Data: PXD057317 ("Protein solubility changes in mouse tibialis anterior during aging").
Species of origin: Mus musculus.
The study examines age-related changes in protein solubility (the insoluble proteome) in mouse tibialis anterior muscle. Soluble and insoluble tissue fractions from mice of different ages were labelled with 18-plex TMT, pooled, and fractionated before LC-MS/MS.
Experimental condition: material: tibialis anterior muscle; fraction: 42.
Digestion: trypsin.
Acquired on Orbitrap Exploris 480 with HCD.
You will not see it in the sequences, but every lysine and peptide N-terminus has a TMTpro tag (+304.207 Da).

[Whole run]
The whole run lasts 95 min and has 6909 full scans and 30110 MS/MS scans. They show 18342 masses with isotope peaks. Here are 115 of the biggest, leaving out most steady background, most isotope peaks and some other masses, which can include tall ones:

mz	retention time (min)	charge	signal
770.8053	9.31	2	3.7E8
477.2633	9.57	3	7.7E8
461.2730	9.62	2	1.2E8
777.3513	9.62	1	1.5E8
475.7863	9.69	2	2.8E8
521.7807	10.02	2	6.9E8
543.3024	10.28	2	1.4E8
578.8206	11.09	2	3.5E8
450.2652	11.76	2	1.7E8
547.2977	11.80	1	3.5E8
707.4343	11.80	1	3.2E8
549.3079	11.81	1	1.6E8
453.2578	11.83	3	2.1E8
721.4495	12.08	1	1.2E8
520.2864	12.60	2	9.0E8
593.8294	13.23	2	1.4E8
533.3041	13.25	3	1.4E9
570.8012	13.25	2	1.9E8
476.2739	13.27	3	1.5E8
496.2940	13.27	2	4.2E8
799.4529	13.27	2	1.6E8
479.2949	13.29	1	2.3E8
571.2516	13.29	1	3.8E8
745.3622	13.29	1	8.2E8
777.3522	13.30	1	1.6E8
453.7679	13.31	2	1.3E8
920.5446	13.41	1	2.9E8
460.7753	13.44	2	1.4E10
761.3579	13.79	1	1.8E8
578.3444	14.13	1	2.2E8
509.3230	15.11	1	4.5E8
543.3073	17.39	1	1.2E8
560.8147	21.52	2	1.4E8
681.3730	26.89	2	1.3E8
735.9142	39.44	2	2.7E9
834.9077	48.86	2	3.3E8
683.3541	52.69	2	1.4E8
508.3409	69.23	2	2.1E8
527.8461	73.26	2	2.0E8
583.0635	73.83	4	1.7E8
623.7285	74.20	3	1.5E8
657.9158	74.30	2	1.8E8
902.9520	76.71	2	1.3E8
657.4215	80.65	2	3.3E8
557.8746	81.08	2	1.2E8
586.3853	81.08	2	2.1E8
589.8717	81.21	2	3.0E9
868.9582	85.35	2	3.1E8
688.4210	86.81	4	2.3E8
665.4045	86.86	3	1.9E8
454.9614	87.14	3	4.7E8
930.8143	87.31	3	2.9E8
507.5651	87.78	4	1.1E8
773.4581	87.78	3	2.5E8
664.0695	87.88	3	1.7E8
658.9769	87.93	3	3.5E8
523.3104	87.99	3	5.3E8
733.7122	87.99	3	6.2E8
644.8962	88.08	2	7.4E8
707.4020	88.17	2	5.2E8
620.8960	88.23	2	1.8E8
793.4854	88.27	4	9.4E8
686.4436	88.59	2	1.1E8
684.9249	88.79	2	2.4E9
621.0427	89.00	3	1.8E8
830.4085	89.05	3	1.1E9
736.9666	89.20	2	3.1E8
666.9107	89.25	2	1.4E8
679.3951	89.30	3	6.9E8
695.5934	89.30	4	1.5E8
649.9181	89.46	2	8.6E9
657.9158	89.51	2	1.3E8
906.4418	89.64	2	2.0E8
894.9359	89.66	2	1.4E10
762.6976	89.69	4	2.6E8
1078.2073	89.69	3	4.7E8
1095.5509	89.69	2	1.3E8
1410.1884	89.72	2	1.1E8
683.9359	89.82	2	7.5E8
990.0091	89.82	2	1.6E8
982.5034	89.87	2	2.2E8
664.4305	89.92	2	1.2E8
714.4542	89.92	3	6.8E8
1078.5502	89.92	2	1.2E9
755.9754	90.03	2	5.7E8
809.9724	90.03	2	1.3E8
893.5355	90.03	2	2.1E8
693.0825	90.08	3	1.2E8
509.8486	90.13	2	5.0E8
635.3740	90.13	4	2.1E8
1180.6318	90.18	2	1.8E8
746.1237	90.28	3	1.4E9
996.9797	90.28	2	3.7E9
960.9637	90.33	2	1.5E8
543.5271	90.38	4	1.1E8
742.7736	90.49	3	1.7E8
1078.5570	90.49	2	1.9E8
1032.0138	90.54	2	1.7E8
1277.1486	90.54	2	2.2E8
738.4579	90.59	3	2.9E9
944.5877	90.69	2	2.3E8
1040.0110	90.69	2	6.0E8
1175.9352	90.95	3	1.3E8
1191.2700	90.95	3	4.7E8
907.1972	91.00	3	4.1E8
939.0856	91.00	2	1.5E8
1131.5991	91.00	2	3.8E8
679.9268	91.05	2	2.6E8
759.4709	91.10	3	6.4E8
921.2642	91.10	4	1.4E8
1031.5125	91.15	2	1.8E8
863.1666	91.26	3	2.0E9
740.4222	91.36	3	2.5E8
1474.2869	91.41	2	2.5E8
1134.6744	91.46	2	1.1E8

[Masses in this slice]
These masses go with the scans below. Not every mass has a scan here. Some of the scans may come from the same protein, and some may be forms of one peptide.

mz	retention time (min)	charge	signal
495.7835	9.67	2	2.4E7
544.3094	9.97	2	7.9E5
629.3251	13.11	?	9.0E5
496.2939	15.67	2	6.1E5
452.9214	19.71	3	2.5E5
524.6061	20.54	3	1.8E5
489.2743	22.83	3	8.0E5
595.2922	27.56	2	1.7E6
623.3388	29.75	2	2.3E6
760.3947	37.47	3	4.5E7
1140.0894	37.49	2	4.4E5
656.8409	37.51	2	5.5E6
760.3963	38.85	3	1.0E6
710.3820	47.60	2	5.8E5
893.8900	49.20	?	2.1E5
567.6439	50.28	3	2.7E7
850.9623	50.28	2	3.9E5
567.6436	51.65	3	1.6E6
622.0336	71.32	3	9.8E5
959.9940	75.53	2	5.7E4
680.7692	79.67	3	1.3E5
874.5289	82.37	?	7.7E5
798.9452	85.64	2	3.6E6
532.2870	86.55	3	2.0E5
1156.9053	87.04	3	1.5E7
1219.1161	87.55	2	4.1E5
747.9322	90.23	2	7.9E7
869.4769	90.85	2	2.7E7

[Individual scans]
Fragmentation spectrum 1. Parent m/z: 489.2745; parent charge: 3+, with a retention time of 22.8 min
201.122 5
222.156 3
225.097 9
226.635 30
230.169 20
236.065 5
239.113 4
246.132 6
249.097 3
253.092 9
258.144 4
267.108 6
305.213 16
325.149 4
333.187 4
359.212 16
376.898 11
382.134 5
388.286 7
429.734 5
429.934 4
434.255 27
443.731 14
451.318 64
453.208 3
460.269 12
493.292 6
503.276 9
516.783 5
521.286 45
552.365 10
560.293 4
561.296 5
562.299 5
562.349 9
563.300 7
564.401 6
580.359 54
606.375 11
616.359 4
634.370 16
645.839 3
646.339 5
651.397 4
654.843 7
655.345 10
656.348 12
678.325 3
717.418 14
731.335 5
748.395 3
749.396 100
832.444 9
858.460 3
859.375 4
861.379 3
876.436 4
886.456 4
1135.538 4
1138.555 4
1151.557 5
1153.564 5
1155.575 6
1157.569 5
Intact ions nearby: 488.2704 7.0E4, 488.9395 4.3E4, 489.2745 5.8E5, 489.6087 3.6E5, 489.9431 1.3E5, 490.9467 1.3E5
Sequence: ESIDHEK 0.99
Protein: Ribosomal protein S6 kinase alpha-3 (Rps6ka3, P18654)
Peak identities:
internal-SI 201.12
internal-DH-CO 225.10
internal-HE-CO 239.11
internal-HE-H2O 249.10
internal-DH 253.09
internal-HE 267.11
tag ion 305.21
y3^2+ 359.21
internal-DHE 382.13
b1 434.26
b5^2+ 443.73
y1 451.32
internal-SIDH 453.21
a2 493.29
b2-H2O 503.28
y6^2+ 516.78
b2 521.29
y2-H2O 562.35
y2 580.36
a3 606.38
b3-H2O 616.36
b3 634.37
y3 717.42
b4 749.40
y4 832.44
a5 858.46
b5 886.46

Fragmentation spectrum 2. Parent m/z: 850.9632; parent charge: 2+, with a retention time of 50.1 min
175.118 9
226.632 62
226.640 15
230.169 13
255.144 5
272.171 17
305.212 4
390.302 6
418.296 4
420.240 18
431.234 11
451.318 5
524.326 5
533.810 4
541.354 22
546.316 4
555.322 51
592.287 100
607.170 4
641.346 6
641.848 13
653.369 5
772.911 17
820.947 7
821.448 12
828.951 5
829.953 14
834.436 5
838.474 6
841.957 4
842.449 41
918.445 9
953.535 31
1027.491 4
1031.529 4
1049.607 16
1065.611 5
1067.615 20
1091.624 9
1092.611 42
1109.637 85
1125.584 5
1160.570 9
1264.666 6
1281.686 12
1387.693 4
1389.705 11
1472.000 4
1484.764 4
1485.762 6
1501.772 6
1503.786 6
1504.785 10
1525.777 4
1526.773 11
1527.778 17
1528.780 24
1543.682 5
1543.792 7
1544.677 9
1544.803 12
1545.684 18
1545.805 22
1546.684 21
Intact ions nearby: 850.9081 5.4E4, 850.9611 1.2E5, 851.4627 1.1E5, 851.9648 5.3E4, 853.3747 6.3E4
Sequence: DGDPTQIELRPR 0.99
Protein: Voltage-dependent L-type calcium channel subunit alpha-1S (Cacna1s, Q02789)
Peak identities:
y1 175.12
y2-NH3 255.14
y2 272.17
tag ion 305.21
b1 420.24
y4-NH3 524.33
y4 541.35
y9-H2O^2+ 546.32
y9^2+ 555.32
b3 592.29
y11^2+ 641.35
y5-NH3 653.37
prec-H2O^2+ 841.96
prec-NH3^2+ 842.45
b6 918.45
b7 1031.53
y9-H2O 1091.62
y9-NH3 1092.61
y9 1109.64
b8 1160.57
y11-NH3 1264.67
y11 1281.69

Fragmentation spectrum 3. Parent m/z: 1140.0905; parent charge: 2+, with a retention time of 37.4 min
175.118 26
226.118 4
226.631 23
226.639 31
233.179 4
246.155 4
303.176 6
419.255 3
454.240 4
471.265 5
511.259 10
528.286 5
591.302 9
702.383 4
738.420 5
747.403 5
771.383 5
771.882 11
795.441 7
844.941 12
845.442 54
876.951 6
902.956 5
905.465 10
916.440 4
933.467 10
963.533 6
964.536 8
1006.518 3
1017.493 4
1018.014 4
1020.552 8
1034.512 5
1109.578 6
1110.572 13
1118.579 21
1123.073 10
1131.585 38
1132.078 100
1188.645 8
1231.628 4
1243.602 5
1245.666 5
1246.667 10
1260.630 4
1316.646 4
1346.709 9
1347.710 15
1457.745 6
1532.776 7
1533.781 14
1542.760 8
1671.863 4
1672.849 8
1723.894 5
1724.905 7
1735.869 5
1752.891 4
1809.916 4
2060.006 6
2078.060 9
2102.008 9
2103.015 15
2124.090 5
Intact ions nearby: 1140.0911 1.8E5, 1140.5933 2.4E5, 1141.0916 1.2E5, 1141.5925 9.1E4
Sequence: NGDRGETGPAGPAGPIGPAGAR 0.99
Protein: Collagen alpha-1(I) chain (Col1a1, P11087)
Peak identities:
y1 175.12
internal-GPA 226.12
y2 246.16
y3 303.18
b1 419.26
y5-NH3 454.24
y5 471.27
y6-NH3 511.26
y6 528.29
b3 591.30
y8 738.42
b4 747.40
b14^2+ 771.38
y9 795.44
y19^2+ 844.94
a6 905.47
b6-NH3 916.44
b6 933.47
y11 963.53
a7 1006.52
y12 1020.55
b7 1034.51
prec-NH3^2+ 1131.59
prec-NH3^2+ isotope 1132.08
y14 1188.65
y15 1245.67
b11 1316.65
y16 1346.71
y16 isotope 1347.71
y17-H2O 1457.75
y18 1532.78

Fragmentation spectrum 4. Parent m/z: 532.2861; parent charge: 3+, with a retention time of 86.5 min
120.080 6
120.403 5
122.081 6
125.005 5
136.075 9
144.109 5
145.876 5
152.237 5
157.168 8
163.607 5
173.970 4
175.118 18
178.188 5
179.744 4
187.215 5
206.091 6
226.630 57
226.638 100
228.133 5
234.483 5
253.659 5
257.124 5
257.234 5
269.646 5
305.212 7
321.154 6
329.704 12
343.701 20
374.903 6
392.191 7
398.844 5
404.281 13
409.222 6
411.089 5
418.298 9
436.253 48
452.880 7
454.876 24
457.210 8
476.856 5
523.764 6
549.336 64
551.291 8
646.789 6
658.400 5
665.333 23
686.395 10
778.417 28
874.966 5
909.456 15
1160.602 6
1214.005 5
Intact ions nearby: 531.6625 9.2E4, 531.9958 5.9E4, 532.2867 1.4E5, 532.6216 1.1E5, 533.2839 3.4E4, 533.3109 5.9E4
Sequence: MIHMLNAAAYR 0.99
Protein: ATP-binding cassette sub-family D member 2 (Abcd2, Q61285)
Peak identities:
Imm-Y 136.08
y1 175.12
internal-LN 228.13
internal-NAA 257.12
tag ion 305.21
y2-NH3 321.15
b3^2+ 343.70
y3-NH3 392.19
y3 409.22
b1 436.25
y9^2+ 523.76
b2 549.34
y5 551.29
a3 658.40
y6 665.33
b3 686.40
y7 778.42
y8 909.46

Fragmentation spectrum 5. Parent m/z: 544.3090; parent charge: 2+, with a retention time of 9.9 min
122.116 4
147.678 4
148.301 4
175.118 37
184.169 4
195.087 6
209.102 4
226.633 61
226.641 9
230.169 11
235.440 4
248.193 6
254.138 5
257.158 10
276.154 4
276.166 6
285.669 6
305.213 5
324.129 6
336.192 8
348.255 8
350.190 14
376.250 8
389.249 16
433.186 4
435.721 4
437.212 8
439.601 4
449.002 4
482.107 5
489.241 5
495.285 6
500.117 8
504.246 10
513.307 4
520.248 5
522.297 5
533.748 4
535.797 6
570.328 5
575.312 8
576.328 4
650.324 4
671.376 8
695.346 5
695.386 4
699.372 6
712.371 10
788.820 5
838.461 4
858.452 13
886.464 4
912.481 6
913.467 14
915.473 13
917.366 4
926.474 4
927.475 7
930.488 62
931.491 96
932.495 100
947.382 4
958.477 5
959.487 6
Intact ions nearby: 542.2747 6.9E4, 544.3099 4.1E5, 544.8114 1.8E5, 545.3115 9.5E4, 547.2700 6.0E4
Sequence: AHGELTR 0.99
Protein: Xaa-Arg dipeptidase (Pm20d2, A3KG59)
Peak identities:
y1 175.12
y2 276.17
tag ion 305.21
a1 348.26
b4^2+ 350.19
b1 376.25
y3 389.25
b2 513.31
prec-NH3^2+ 535.80
b3 570.33
y5 575.31
a4 671.38
y6-NH3 695.35
b4 699.37
y6 712.37

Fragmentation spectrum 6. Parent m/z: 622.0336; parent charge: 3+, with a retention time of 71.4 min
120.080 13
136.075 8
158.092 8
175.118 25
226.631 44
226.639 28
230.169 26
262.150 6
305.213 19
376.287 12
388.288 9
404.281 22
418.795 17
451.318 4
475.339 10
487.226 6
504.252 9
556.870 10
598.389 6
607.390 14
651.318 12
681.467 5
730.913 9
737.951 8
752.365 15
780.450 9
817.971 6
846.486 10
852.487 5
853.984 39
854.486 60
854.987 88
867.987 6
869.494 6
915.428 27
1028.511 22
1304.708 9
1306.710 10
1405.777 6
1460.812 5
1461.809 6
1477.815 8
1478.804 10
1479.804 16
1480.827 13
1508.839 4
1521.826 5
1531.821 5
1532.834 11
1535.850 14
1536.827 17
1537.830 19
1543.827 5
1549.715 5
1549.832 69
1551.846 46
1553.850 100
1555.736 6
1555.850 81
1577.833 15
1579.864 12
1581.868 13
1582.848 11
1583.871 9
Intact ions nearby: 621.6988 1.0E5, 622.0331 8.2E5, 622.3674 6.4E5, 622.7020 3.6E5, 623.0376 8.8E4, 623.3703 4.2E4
Sequence: VKIYTFNQSR 0.99
Protein: UTP--glucose-1-phosphate uridylyltransferase (Ugp2, Q91ZJ5)
Peak identities:
Imm-F 120.08
Imm-Y 136.08
y1-NH3 158.09
y1 175.12
y2 262.15
tag ion 305.21
a1 376.29
b1 404.28
b2^2+ 418.80
b3^2+ 475.34
y4-NH3 487.23
y4 504.25
b4^2+ 556.87
b5-H2O^2+ 598.39
b5^2+ 607.39
y5 651.32
y9^2+ 730.91
b7^2+ 737.95
y6 752.37
y7 915.43
y8 1028.51
y9 1460.81
y9 isotope 1461.81

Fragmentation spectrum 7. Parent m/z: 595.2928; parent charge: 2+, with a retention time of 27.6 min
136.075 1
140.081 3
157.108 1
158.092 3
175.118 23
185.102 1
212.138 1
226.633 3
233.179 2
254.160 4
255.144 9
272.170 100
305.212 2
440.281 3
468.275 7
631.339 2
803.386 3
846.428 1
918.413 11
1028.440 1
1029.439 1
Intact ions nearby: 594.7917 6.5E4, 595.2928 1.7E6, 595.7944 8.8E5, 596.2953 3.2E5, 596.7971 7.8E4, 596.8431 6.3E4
Sequence: YYGDDPR 0.99
Protein: Laminin subunit alpha-2 (Lama2, Q60675)
Peak identities:
Imm-Y 136.08
y1-H2O 157.11
y1-NH3 158.09
y1 175.12
y2-H2O 254.16
y2-NH3 255.14
y2 272.17
tag ion 305.21
a1 440.28
b1 468.28
b2 631.34
b4 803.39
b5 918.41

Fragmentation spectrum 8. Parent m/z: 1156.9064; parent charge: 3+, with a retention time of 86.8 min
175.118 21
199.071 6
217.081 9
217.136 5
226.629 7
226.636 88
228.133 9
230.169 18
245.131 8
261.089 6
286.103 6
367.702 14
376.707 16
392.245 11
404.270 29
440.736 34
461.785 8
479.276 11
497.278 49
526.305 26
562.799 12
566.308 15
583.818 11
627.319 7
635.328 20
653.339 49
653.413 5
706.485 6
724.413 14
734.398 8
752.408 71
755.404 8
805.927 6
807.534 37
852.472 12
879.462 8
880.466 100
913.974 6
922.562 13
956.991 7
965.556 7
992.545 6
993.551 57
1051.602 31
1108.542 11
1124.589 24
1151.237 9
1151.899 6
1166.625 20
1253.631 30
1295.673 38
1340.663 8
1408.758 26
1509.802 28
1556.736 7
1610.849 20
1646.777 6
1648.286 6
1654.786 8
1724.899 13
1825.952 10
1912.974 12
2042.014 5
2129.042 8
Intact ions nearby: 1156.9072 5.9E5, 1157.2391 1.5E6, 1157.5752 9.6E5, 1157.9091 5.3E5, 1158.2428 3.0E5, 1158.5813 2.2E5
Sequence: SSSSVQLMESSESTNTTIEDEDTKVR 0.99
Protein: Isoform Alpha KAP of Calcium/calmodulin-dependent protein kinase type II subunit alpha (Camk2a, P11798-2)
Peak identities:
y1 175.12
internal-ES-H2O 199.07
internal-ES 217.08
internal-LM-CO 217.14
internal-VQ 228.13
internal-LM 245.13
internal-ME 261.09
b1 392.25
y4^2+ 404.27
y5^2+ 461.79
b2 479.28
y6^2+ 526.31
b3 566.31
y7^2+ 583.82
b4-H2O 635.33
b4 653.34
y3 706.49
a5 724.41
b5-H2O 734.40
b5 752.41
y10^2+ 755.40
y11^2+ 805.93
y4 807.53
a6 852.47
b6 880.47
y5 922.56
y14^2+ 956.99
a7 965.56
b7 993.55
y6 1051.60
y17^2+ 1108.54
b8 1124.59
prec-NH3^3+ 1151.24
y7 1166.63
b9 1253.63
y8 1295.67
b10 1340.66
y9 1408.76
y10 1509.80
b12 1556.74
y11 1610.85
y12 1724.90
y13 1825.95
y14 1912.97
y15 2042.01
y16 2129.04

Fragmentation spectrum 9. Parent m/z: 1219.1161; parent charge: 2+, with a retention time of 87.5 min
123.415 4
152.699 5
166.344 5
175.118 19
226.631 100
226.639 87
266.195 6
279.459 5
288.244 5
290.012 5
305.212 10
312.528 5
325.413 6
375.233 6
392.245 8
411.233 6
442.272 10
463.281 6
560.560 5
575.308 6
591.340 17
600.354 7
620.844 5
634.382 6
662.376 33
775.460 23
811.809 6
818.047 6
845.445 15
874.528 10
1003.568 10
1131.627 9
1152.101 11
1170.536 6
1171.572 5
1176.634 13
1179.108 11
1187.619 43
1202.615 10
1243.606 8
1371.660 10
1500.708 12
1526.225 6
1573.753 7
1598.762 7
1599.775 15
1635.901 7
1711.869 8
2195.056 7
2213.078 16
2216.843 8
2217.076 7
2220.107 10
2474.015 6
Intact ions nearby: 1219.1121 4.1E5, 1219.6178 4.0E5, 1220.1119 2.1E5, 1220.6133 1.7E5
Sequence: SAQALVEQM(+15.99)ANEGVNAESIR 0.99
Protein: Dystrophin (Dmd, P11531)
Peak identities:
y1 175.12
tag ion 305.21
y3 375.23
b1 392.25
b2 463.28
y5 575.31
b3 591.34
a4 634.38
b4 662.38
b5 775.46
y8 845.45
b6 874.53
b7 1003.57
b8 1131.63
y15-CH4SO 1598.76
y16-CH4SO 1711.87

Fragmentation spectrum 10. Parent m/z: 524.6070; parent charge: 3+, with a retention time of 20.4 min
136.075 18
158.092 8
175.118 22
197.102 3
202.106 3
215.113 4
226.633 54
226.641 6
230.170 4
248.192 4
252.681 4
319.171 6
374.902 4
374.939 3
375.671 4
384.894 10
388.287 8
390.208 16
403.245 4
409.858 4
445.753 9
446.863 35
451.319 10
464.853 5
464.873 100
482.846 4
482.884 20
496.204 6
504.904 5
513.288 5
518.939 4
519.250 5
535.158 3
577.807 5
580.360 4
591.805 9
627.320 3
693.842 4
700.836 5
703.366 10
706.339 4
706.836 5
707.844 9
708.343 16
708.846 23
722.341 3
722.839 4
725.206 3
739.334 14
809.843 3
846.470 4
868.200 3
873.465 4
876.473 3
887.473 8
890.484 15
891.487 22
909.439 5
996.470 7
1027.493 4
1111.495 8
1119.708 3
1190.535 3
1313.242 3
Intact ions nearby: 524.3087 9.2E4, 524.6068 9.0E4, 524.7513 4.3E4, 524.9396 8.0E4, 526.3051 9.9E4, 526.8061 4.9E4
Sequence: RDSGLGYEASGR 0.99
Protein: LIM domain-containing protein 1 (Limd1, Q9QXD8)
Peak identities:
Imm-Y 136.08
y1-NH3 158.09
y1 175.12
y2-NH3 215.11
y3 319.17
y4 390.21
b6^2+ 445.75
y5 519.25
b8^2+ 591.81
b9^2+ 627.32
b4-NH3 703.37
y7 739.33
b6-NH3 873.47
y9 909.44
y10 996.47
y11 1111.50

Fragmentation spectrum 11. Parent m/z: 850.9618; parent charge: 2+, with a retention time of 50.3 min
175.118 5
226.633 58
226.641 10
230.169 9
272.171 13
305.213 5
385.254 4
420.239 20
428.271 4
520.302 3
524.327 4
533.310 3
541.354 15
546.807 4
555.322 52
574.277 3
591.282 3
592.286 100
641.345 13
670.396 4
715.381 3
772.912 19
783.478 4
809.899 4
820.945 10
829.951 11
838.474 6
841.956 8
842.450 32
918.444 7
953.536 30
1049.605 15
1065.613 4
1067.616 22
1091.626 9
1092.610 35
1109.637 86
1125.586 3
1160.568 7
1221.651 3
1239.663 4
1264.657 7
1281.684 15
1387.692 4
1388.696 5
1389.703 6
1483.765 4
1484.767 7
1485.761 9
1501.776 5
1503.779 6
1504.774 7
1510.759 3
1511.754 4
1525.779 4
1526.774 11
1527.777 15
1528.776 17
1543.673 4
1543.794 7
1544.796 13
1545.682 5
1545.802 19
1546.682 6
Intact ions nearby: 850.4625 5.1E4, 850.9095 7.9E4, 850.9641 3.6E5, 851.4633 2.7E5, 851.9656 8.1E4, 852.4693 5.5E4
Same precursor as scan 2 and at about the same time. Recurring here: scan 2's b8, y1, y2, y4, y9, y9^2+, y11 and y11^2+.
Sequence: DGDPTQIELRPR 0.99
Protein: Voltage-dependent L-type calcium channel subunit alpha-1S (Cacna1s, Q02789)
Peak identities:
y1 175.12
y2 272.17
tag ion 305.21
b1 420.24
y3 428.27
y4-NH3 524.33
y4 541.35
y9-NH3^2+ 546.81
y9^2+ 555.32
b3-H2O 574.28
b3 592.29
y11^2+ 641.35
y5 670.40
b10^2+ 715.38
y6 783.48
prec-H2O^2+ 841.96
prec-NH3^2+ 842.45
b6 918.44
y9-H2O 1091.63
y9-NH3 1092.61
y9 1109.64
b8 1160.57
y11-NH3 1264.66
y11 1281.68

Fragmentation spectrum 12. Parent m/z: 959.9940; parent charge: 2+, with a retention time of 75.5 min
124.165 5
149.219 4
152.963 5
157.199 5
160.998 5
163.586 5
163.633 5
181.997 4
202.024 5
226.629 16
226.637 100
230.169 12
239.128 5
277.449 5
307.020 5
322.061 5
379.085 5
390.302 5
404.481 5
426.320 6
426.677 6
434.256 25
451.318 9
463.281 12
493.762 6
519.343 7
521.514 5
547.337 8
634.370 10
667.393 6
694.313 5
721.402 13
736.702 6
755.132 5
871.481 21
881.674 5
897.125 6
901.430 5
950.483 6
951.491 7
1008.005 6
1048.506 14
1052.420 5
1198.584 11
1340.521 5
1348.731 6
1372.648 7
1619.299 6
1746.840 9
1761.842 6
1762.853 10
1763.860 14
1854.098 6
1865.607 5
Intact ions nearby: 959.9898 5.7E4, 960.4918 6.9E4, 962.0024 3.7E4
Sequence: EISSPDDGFESK 0.99
Protein: N-acetylated-alpha-linked acidic dipeptidase 2 (Naalad2, Q9CZR2)
Peak identities:
b1 434.26
y1 451.32
y6^2+ 493.76
a2 519.34
b2 547.34
b3 634.37
y3 667.39
b4 721.40
y5 871.48
b7 1048.51
y8 1198.58
y10 1372.65

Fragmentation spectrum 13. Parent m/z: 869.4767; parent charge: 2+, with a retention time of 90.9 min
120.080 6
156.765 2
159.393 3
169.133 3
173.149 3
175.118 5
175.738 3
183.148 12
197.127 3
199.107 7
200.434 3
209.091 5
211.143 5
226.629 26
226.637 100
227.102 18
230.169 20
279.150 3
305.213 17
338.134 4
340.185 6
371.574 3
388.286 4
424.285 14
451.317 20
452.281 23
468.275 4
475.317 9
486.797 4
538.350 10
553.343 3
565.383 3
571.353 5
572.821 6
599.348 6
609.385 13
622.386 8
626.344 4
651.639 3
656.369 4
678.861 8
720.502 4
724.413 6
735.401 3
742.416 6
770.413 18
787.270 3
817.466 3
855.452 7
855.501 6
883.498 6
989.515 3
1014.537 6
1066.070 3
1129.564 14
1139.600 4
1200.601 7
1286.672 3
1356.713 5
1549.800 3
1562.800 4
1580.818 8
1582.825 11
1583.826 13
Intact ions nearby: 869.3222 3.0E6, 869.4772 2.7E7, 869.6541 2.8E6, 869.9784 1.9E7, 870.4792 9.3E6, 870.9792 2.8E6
Sequence: FFGNLMDASK 0.99
Protein: Phosphoglucomutase-1 (Pgm1, Q9D0F9)
Peak identities:
Imm-F 120.08
tag ion 305.21
a1 424.29
y1 451.32
b1 452.28
y2 538.35
a2 571.35
b2 599.35
y3 609.39
b3 656.37
y4 724.41
a4 742.42
b4 770.41
y5 855.45
a5 855.50
b5 883.50
b6 1014.54
b7 1129.56
y8 1139.60
b8 1200.60
y9 1286.67

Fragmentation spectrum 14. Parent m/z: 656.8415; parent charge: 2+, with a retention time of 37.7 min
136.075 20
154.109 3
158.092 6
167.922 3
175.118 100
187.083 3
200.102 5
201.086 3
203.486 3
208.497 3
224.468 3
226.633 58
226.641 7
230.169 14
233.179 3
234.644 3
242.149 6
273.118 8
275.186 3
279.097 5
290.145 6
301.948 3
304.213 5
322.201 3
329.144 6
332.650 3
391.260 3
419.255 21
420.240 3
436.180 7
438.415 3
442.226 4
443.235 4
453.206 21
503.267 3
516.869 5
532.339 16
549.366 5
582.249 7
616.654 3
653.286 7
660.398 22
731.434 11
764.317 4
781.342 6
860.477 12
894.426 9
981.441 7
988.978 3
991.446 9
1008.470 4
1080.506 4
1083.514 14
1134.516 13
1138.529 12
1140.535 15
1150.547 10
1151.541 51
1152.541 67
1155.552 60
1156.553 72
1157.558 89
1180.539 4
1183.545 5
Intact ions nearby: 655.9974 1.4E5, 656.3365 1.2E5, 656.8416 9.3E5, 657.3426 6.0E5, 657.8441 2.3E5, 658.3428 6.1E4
Sequence: NLQAEYDR 0.99
Protein: Dystrophin (Dmd, P11531)
Peak identities:
Imm-Y 136.08
y1-NH3 158.09
y1 175.12
y2-NH3 273.12
y2 290.15
internal-QAE 329.14
a1 391.26
b1 419.26
y3-NH3 436.18
internal-LQAE 442.23
y3 453.21
b2 532.34
y4 582.25
y5 653.29
b3 660.40
b4 731.43
y6-NH3 764.32
y6 781.34
b5 860.48
y7 894.43

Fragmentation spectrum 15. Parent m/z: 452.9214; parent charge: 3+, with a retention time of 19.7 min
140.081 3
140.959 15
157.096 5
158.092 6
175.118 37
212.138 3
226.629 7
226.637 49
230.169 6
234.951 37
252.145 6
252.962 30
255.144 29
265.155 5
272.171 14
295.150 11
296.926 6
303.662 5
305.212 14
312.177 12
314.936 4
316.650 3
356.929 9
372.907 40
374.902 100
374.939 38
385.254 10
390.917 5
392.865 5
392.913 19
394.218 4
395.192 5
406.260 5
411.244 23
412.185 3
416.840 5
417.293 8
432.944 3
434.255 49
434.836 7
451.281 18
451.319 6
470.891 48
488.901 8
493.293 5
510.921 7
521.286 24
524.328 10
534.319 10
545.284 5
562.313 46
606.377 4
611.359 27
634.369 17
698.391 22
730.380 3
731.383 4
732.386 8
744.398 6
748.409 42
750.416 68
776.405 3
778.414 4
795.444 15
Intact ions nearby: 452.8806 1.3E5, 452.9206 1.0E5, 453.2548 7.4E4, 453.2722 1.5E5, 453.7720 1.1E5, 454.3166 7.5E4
Sequence: EQPSSIVHR 0.99
Protein: EGF-containing fibulin-like extracellular matrix protein 2 (Efemp2, Q9WVJ9)
Peak identities:
y1-NH3 158.09
y1 175.12
y2-NH3 295.15
tag ion 305.21
y2 312.18
y3-NH3 394.22
a1 406.26
y3 411.24
b1 434.26
y4 524.33
a2 534.32
b2-NH3 545.28
b2 562.31
y5 611.36
y6 698.39
y7-NH3 778.41
y7 795.44

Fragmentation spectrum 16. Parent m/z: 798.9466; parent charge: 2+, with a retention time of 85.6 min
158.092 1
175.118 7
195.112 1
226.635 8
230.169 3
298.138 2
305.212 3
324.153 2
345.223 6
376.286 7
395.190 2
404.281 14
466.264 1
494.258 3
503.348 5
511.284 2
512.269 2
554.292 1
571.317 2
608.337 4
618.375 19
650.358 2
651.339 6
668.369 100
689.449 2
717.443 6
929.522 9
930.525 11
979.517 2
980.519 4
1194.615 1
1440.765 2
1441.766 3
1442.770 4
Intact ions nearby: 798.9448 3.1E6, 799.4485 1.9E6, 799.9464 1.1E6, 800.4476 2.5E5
Sequence: VVDVPDPPEAVR 0.99
Protein: Myosin-binding protein C, fast-type (Mybpc2, Q5XKE0)
Peak identities:
y1-NH3 158.09
y1 175.12
internal-PP 195.11
internal-PEA 298.14
tag ion 305.21
internal-PPE 324.15
y3 345.22
a1 376.29
internal-PPEA 395.19
b1 404.28
internal-PPEAV 494.26
b2 503.35
y5-NH3 554.29
y5 571.32
b3 618.38
y6-H2O 650.36
y6-NH3 651.34
y6 668.37
a4 689.45
b4 717.44
b6 929.52
y9 979.52

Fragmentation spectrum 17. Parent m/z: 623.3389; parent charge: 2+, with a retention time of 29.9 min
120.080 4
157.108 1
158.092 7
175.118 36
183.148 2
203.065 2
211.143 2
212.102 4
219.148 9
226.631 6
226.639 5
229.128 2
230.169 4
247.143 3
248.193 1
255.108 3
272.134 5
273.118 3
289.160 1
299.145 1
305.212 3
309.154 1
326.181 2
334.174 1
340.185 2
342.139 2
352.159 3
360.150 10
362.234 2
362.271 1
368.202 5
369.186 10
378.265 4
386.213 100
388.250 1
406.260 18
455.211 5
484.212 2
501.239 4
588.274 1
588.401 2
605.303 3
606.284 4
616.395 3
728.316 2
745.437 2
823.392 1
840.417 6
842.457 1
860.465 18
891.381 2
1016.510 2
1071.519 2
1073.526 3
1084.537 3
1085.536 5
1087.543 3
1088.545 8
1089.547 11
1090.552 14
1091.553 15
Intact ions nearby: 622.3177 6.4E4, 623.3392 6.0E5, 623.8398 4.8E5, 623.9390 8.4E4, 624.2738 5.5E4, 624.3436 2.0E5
Sequence: TPLEDPNR 0.99
Protein: Phosphorylase b kinase regulatory subunit beta (Phkb, Q7TSH2)
Peak identities:
y1-H2O 157.11
y1-NH3 158.09
y1 175.12
internal-PL-CO 183.15
internal-PL 211.14
internal-PN 212.10
y2-NH3 272.13
y2 289.16
tag ion 305.21
internal-PLE 340.19
y3-H2O 368.20
y3-NH3 369.19
a1 378.27
y3 386.21
b1 406.26
internal-PLED 455.21
y4-NH3 484.21
y4 501.24
a3 588.40
b3 616.40
b4 745.44
y7-NH3 823.39
y7 840.42
b5-H2O 842.46
b5 860.47

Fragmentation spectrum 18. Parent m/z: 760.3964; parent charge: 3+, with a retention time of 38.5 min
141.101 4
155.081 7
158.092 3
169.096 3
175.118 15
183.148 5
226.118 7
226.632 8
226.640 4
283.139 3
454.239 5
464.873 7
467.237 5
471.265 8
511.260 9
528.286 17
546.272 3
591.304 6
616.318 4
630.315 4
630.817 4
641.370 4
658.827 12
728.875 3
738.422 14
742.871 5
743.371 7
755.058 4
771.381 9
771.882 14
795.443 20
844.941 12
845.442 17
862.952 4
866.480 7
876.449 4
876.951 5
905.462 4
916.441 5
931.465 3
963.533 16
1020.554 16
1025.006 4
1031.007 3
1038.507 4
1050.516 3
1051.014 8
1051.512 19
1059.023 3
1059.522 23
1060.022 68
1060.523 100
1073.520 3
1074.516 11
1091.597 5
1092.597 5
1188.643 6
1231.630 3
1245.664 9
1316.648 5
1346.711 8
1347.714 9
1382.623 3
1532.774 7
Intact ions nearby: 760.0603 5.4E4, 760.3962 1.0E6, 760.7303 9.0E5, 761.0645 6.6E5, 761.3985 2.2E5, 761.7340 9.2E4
The same neutral mass as scan 3, at another charge. The peaks in common include scan 3's y9, y11, y12, y14, y15, y16, y18 and y19^2+.
Sequence: NGDRGETGPAGPAGPIGPAGAR 0.99
Protein: Collagen alpha-1(I) chain (Col1a1, P11087)
Peak identities:
internal-PA-CO 141.10
internal-GP 155.08
y1-NH3 158.09
internal-PA 169.10
y1 175.12
internal-GPA 226.12
internal-GPAG 283.14
y5-NH3 454.24
b6^2+ 467.24
y5 471.27
y6-NH3 511.26
y6 528.29
b8^2+ 546.27
b3 591.30
b10^2+ 630.32
b10^2+ isotope 630.82
y7 641.37
b11^2+ 658.83
y8 738.42
b13^2+ 742.87
b13^2+ isotope 743.37
b14^2+ 771.38
b14^2+ isotope 771.88
y9 795.44
y19^2+ 844.94
y19^2+ isotope 845.44
y10 866.48
b16^2+ 876.45
b16^2+ isotope 876.95
b6-NH3 916.44
y11 963.53
y12 1020.55
b8-H2O 1073.52
b8-NH3 1074.52
y13 1091.60
y13 isotope 1092.60
y14 1188.64
y15 1245.66
b11 1316.65
y16 1346.71
y16 isotope 1347.71
y18 1532.77

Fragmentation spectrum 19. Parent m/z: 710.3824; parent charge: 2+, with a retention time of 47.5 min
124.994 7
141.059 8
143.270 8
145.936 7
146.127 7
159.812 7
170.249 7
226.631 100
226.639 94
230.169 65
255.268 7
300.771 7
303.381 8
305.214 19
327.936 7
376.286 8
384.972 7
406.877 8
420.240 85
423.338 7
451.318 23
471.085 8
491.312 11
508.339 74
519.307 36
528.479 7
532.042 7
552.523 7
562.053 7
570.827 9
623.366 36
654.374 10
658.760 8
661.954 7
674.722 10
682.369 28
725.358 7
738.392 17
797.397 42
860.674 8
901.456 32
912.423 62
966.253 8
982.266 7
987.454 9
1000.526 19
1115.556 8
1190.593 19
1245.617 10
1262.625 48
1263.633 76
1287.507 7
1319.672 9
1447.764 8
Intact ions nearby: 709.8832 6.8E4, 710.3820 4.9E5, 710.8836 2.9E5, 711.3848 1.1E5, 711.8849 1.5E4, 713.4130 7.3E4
Sequence: DVYDDGK 0.99
Protein: Ribosomal protein S6 kinase alpha-3 (Rps6ka3, P18654) (or a close relative)
Peak identities:
tag ion 305.21
b1 420.24
y1 451.32
a2 491.31
y2 508.34
b2 519.31
y3 623.37
a3 654.37
b3 682.37
y4 738.39
b4 797.40
y5 901.46
b5 912.42
y6 1000.53

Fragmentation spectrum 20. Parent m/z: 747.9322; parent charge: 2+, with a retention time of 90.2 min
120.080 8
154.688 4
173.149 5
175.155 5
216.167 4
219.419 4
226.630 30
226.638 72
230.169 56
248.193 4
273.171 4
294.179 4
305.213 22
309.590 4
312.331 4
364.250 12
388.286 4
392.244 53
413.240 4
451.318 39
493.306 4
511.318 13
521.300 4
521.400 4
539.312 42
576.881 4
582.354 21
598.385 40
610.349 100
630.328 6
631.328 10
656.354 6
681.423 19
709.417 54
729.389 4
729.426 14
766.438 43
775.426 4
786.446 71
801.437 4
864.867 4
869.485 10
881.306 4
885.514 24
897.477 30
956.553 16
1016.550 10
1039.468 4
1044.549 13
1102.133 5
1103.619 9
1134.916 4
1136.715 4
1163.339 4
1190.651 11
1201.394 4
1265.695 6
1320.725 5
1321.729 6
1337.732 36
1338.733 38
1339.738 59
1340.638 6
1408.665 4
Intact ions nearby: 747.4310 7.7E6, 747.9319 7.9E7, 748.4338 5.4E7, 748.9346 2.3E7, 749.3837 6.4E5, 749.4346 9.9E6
Sequence: SFAVGMFK 0.99
Protein: Very long-chain specific acyl-CoA dehydrogenase, mitochondrial (Acadvl, P50544)
Peak identities:
Imm-F 120.08
tag ion 305.21
a1 364.25
b1 392.24
y1 451.32
a2 511.32
b2-H2O 521.30
b2 539.31
a3 582.35
y2 598.39
b3 610.35
a4 681.42
b4 709.42
y3 729.43
b5 766.44
y4 786.45
a6 869.49
y5 885.51
b6 897.48
y6 956.55
a7 1016.55
b7 1044.55
y7 1103.62

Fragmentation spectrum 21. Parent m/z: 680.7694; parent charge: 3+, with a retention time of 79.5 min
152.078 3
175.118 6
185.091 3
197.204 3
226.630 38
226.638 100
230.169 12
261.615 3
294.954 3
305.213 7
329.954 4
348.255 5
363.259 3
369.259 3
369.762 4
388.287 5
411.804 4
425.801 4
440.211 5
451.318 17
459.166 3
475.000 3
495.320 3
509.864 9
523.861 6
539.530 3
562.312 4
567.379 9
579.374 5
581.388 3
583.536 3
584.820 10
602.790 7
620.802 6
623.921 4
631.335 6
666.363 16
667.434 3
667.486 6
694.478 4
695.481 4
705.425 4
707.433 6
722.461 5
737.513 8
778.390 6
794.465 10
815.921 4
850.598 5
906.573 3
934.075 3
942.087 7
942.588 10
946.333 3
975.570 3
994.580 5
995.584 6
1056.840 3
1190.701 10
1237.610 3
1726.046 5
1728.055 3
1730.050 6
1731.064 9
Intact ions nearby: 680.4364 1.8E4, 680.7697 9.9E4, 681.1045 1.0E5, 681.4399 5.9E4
Sequence: KLPVSLSQQK 0.99
Protein: Peroxisomal membrane protein PEX16 (Pex16, Q91XC9)
Peak identities:
tag ion 305.21
b1^2+ 369.26
b2^2+ 425.80
y1 451.32
b4^2+ 523.86
b5^2+ 567.38
y2 579.37
b6^2+ 623.92
b7^2+ 667.43
y3 707.43
b8-H2O^2+ 722.46
b1 737.51
y4 794.47
b2 850.60
y6 994.58
y6 isotope 995.58
y8 1190.70

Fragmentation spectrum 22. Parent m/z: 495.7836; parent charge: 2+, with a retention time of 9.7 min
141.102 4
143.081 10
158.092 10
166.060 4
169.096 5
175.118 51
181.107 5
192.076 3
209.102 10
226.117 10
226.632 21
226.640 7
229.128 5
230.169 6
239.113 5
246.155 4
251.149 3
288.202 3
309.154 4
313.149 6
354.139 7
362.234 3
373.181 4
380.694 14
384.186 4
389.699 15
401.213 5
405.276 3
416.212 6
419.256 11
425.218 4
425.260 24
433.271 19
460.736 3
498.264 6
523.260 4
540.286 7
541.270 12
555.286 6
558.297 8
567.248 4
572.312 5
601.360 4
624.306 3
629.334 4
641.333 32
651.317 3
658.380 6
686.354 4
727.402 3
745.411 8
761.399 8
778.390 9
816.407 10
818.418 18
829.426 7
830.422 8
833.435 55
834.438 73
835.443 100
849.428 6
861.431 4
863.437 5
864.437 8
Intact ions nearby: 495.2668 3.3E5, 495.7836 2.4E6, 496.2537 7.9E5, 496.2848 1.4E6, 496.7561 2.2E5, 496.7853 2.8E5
Sequence: GAPAGSAR 0.99
Protein: Isoform 2 of Deoxyuridine 5'-triphosphate nucleotidohydrolase (Dut, Q9CQ43-2)
Peak identities:
y1-NH3 158.09
y1 175.12
internal-PAG 226.12
y2-NH3 229.13
y2 246.16
internal-PAGS 313.15
b1 362.23
y4-NH3 373.18
internal-PAGSA 384.19
a2 405.28
b2 433.27
y6-H2O 540.29
y6-NH3 541.27
y6 558.30
b4 601.36
y7 629.33
b5 658.38
b6-H2O 727.40
b6 745.41

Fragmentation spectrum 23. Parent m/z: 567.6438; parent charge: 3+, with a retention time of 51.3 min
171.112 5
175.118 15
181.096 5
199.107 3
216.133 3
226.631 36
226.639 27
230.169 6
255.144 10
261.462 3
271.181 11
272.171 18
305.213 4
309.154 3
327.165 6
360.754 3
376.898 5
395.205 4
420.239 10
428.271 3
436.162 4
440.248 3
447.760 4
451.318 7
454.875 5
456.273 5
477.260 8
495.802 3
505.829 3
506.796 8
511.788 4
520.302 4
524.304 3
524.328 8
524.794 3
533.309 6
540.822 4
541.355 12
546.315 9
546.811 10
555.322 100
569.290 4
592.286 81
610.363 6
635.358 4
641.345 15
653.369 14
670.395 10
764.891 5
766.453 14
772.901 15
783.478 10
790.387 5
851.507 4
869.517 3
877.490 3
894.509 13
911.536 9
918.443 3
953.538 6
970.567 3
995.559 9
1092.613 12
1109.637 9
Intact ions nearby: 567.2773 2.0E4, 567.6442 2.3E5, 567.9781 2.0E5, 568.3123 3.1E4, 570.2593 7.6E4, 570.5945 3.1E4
Same neutral mass as scan 11, in a different charge state. Shared peaks include scan 11's y2, y3, y4, y5, y6, y9, y9^2+ and y11^2+.
Sequence: DGDPTQIELRPR 0.99
Protein: Voltage-dependent L-type calcium channel subunit alpha-1S (Cacna1s, Q02789)
Peak identities:
internal-PT-CO 171.11
y1 175.12
internal-PT-H2O 181.10
internal-PT 199.11
y2-NH3 255.14
y4^2+ 271.18
y2 272.17
tag ion 305.21
internal-PTQ-H2O 309.15
internal-PTQ 327.17
b1 420.24
y3 428.27
internal-PTQI 440.25
y7-NH3^2+ 447.76
y7^2+ 456.27
b2 477.26
y8^2+ 506.80
y4-NH3 524.33
y4 541.36
y9-H2O^2+ 546.32
y9-NH3^2+ 546.81
y9^2+ 555.32
internal-PTQIE 569.29
b3 592.29
y11^2+ 641.35
y5-NH3 653.37
y5 670.40
y6-NH3 766.45
y6 783.48
b5 790.39
y7-NH3 894.51
y7 911.54
b6 918.44
y8-NH3 995.56
y9-NH3 1092.61
y9 1109.64

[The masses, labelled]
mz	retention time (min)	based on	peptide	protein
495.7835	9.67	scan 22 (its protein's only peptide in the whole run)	GAPAGSAR	Dut (rests on one peptide)
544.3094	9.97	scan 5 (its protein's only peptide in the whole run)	AHGELTR	Pm20d2 (rests on one peptide)
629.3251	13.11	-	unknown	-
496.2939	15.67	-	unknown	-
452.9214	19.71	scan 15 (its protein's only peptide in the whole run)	EQPSSIVHR	Efemp2 (rests on one peptide)
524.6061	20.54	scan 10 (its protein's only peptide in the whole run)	RDSGLGYEASGR	Limd1 (rests on one peptide)
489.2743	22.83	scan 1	ESIDHEK	Rps6ka3
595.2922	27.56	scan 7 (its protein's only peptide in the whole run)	YYGDDPR	Lama2 (rests on one peptide)
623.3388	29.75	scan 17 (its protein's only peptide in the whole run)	TPLEDPNR	Phkb (rests on one peptide)
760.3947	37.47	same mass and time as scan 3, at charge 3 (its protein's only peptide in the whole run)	NGDRGETGPAGPAGPIGPAGAR	Col1a1 (rests on one peptide)
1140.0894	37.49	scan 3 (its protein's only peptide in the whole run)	NGDRGETGPAGPAGPIGPAGAR	Col1a1 (rests on one peptide)
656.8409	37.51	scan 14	NLQAEYDR	Dmd
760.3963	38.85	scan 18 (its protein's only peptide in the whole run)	NGDRGETGPAGPAGPIGPAGAR	Col1a1 (rests on one peptide)
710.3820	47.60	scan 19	DVYDDGK	Rps6ka3 (or a close relative)
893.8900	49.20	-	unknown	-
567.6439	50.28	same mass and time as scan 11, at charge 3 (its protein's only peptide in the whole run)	DGDPTQIELRPR	Cacna1s (rests on one peptide)
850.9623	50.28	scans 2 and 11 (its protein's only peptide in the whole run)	DGDPTQIELRPR	Cacna1s (rests on one peptide)
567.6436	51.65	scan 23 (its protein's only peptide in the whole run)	DGDPTQIELRPR	Cacna1s (rests on one peptide)
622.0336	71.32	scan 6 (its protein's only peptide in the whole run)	VKIYTFNQSR	Ugp2 (rests on one peptide)
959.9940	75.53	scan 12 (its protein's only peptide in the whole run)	EISSPDDGFESK	Naalad2 (rests on one peptide)
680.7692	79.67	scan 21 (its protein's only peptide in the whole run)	KLPVSLSQQK	Pex16 (rests on one peptide)
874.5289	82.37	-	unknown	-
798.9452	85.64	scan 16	VVDVPDPPEAVR	Mybpc2
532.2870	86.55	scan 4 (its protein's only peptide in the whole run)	MIHMLNAAAYR	Abcd2 (rests on one peptide)
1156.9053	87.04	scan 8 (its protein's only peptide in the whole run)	SSSSVQLMESSESTNTTIEDEDTKVR	Camk2a (rests on one peptide)
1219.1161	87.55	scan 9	SAQALVEQM(+15.99)ANEGVNAESIR	Dmd
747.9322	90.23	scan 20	SFAVGMFK	Acadvl
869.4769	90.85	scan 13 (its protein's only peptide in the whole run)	FFGNLMDASK	Pgm1 (rests on one peptide)

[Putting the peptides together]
- Scans 1 and 19: 2 peptides of Ribosomal protein S6 kinase alpha-3 (Rps6ka3, P18654). These scans cover residues 217-223 and 481-487 of its 740 residues. 1 of the peptides could also come from a close relative.
- Scans 9 and 14: 2 peptides of Dystrophin (Dmd, P11531). These scans cover residues 785-804 and 3512-3519 of its 3678 residues.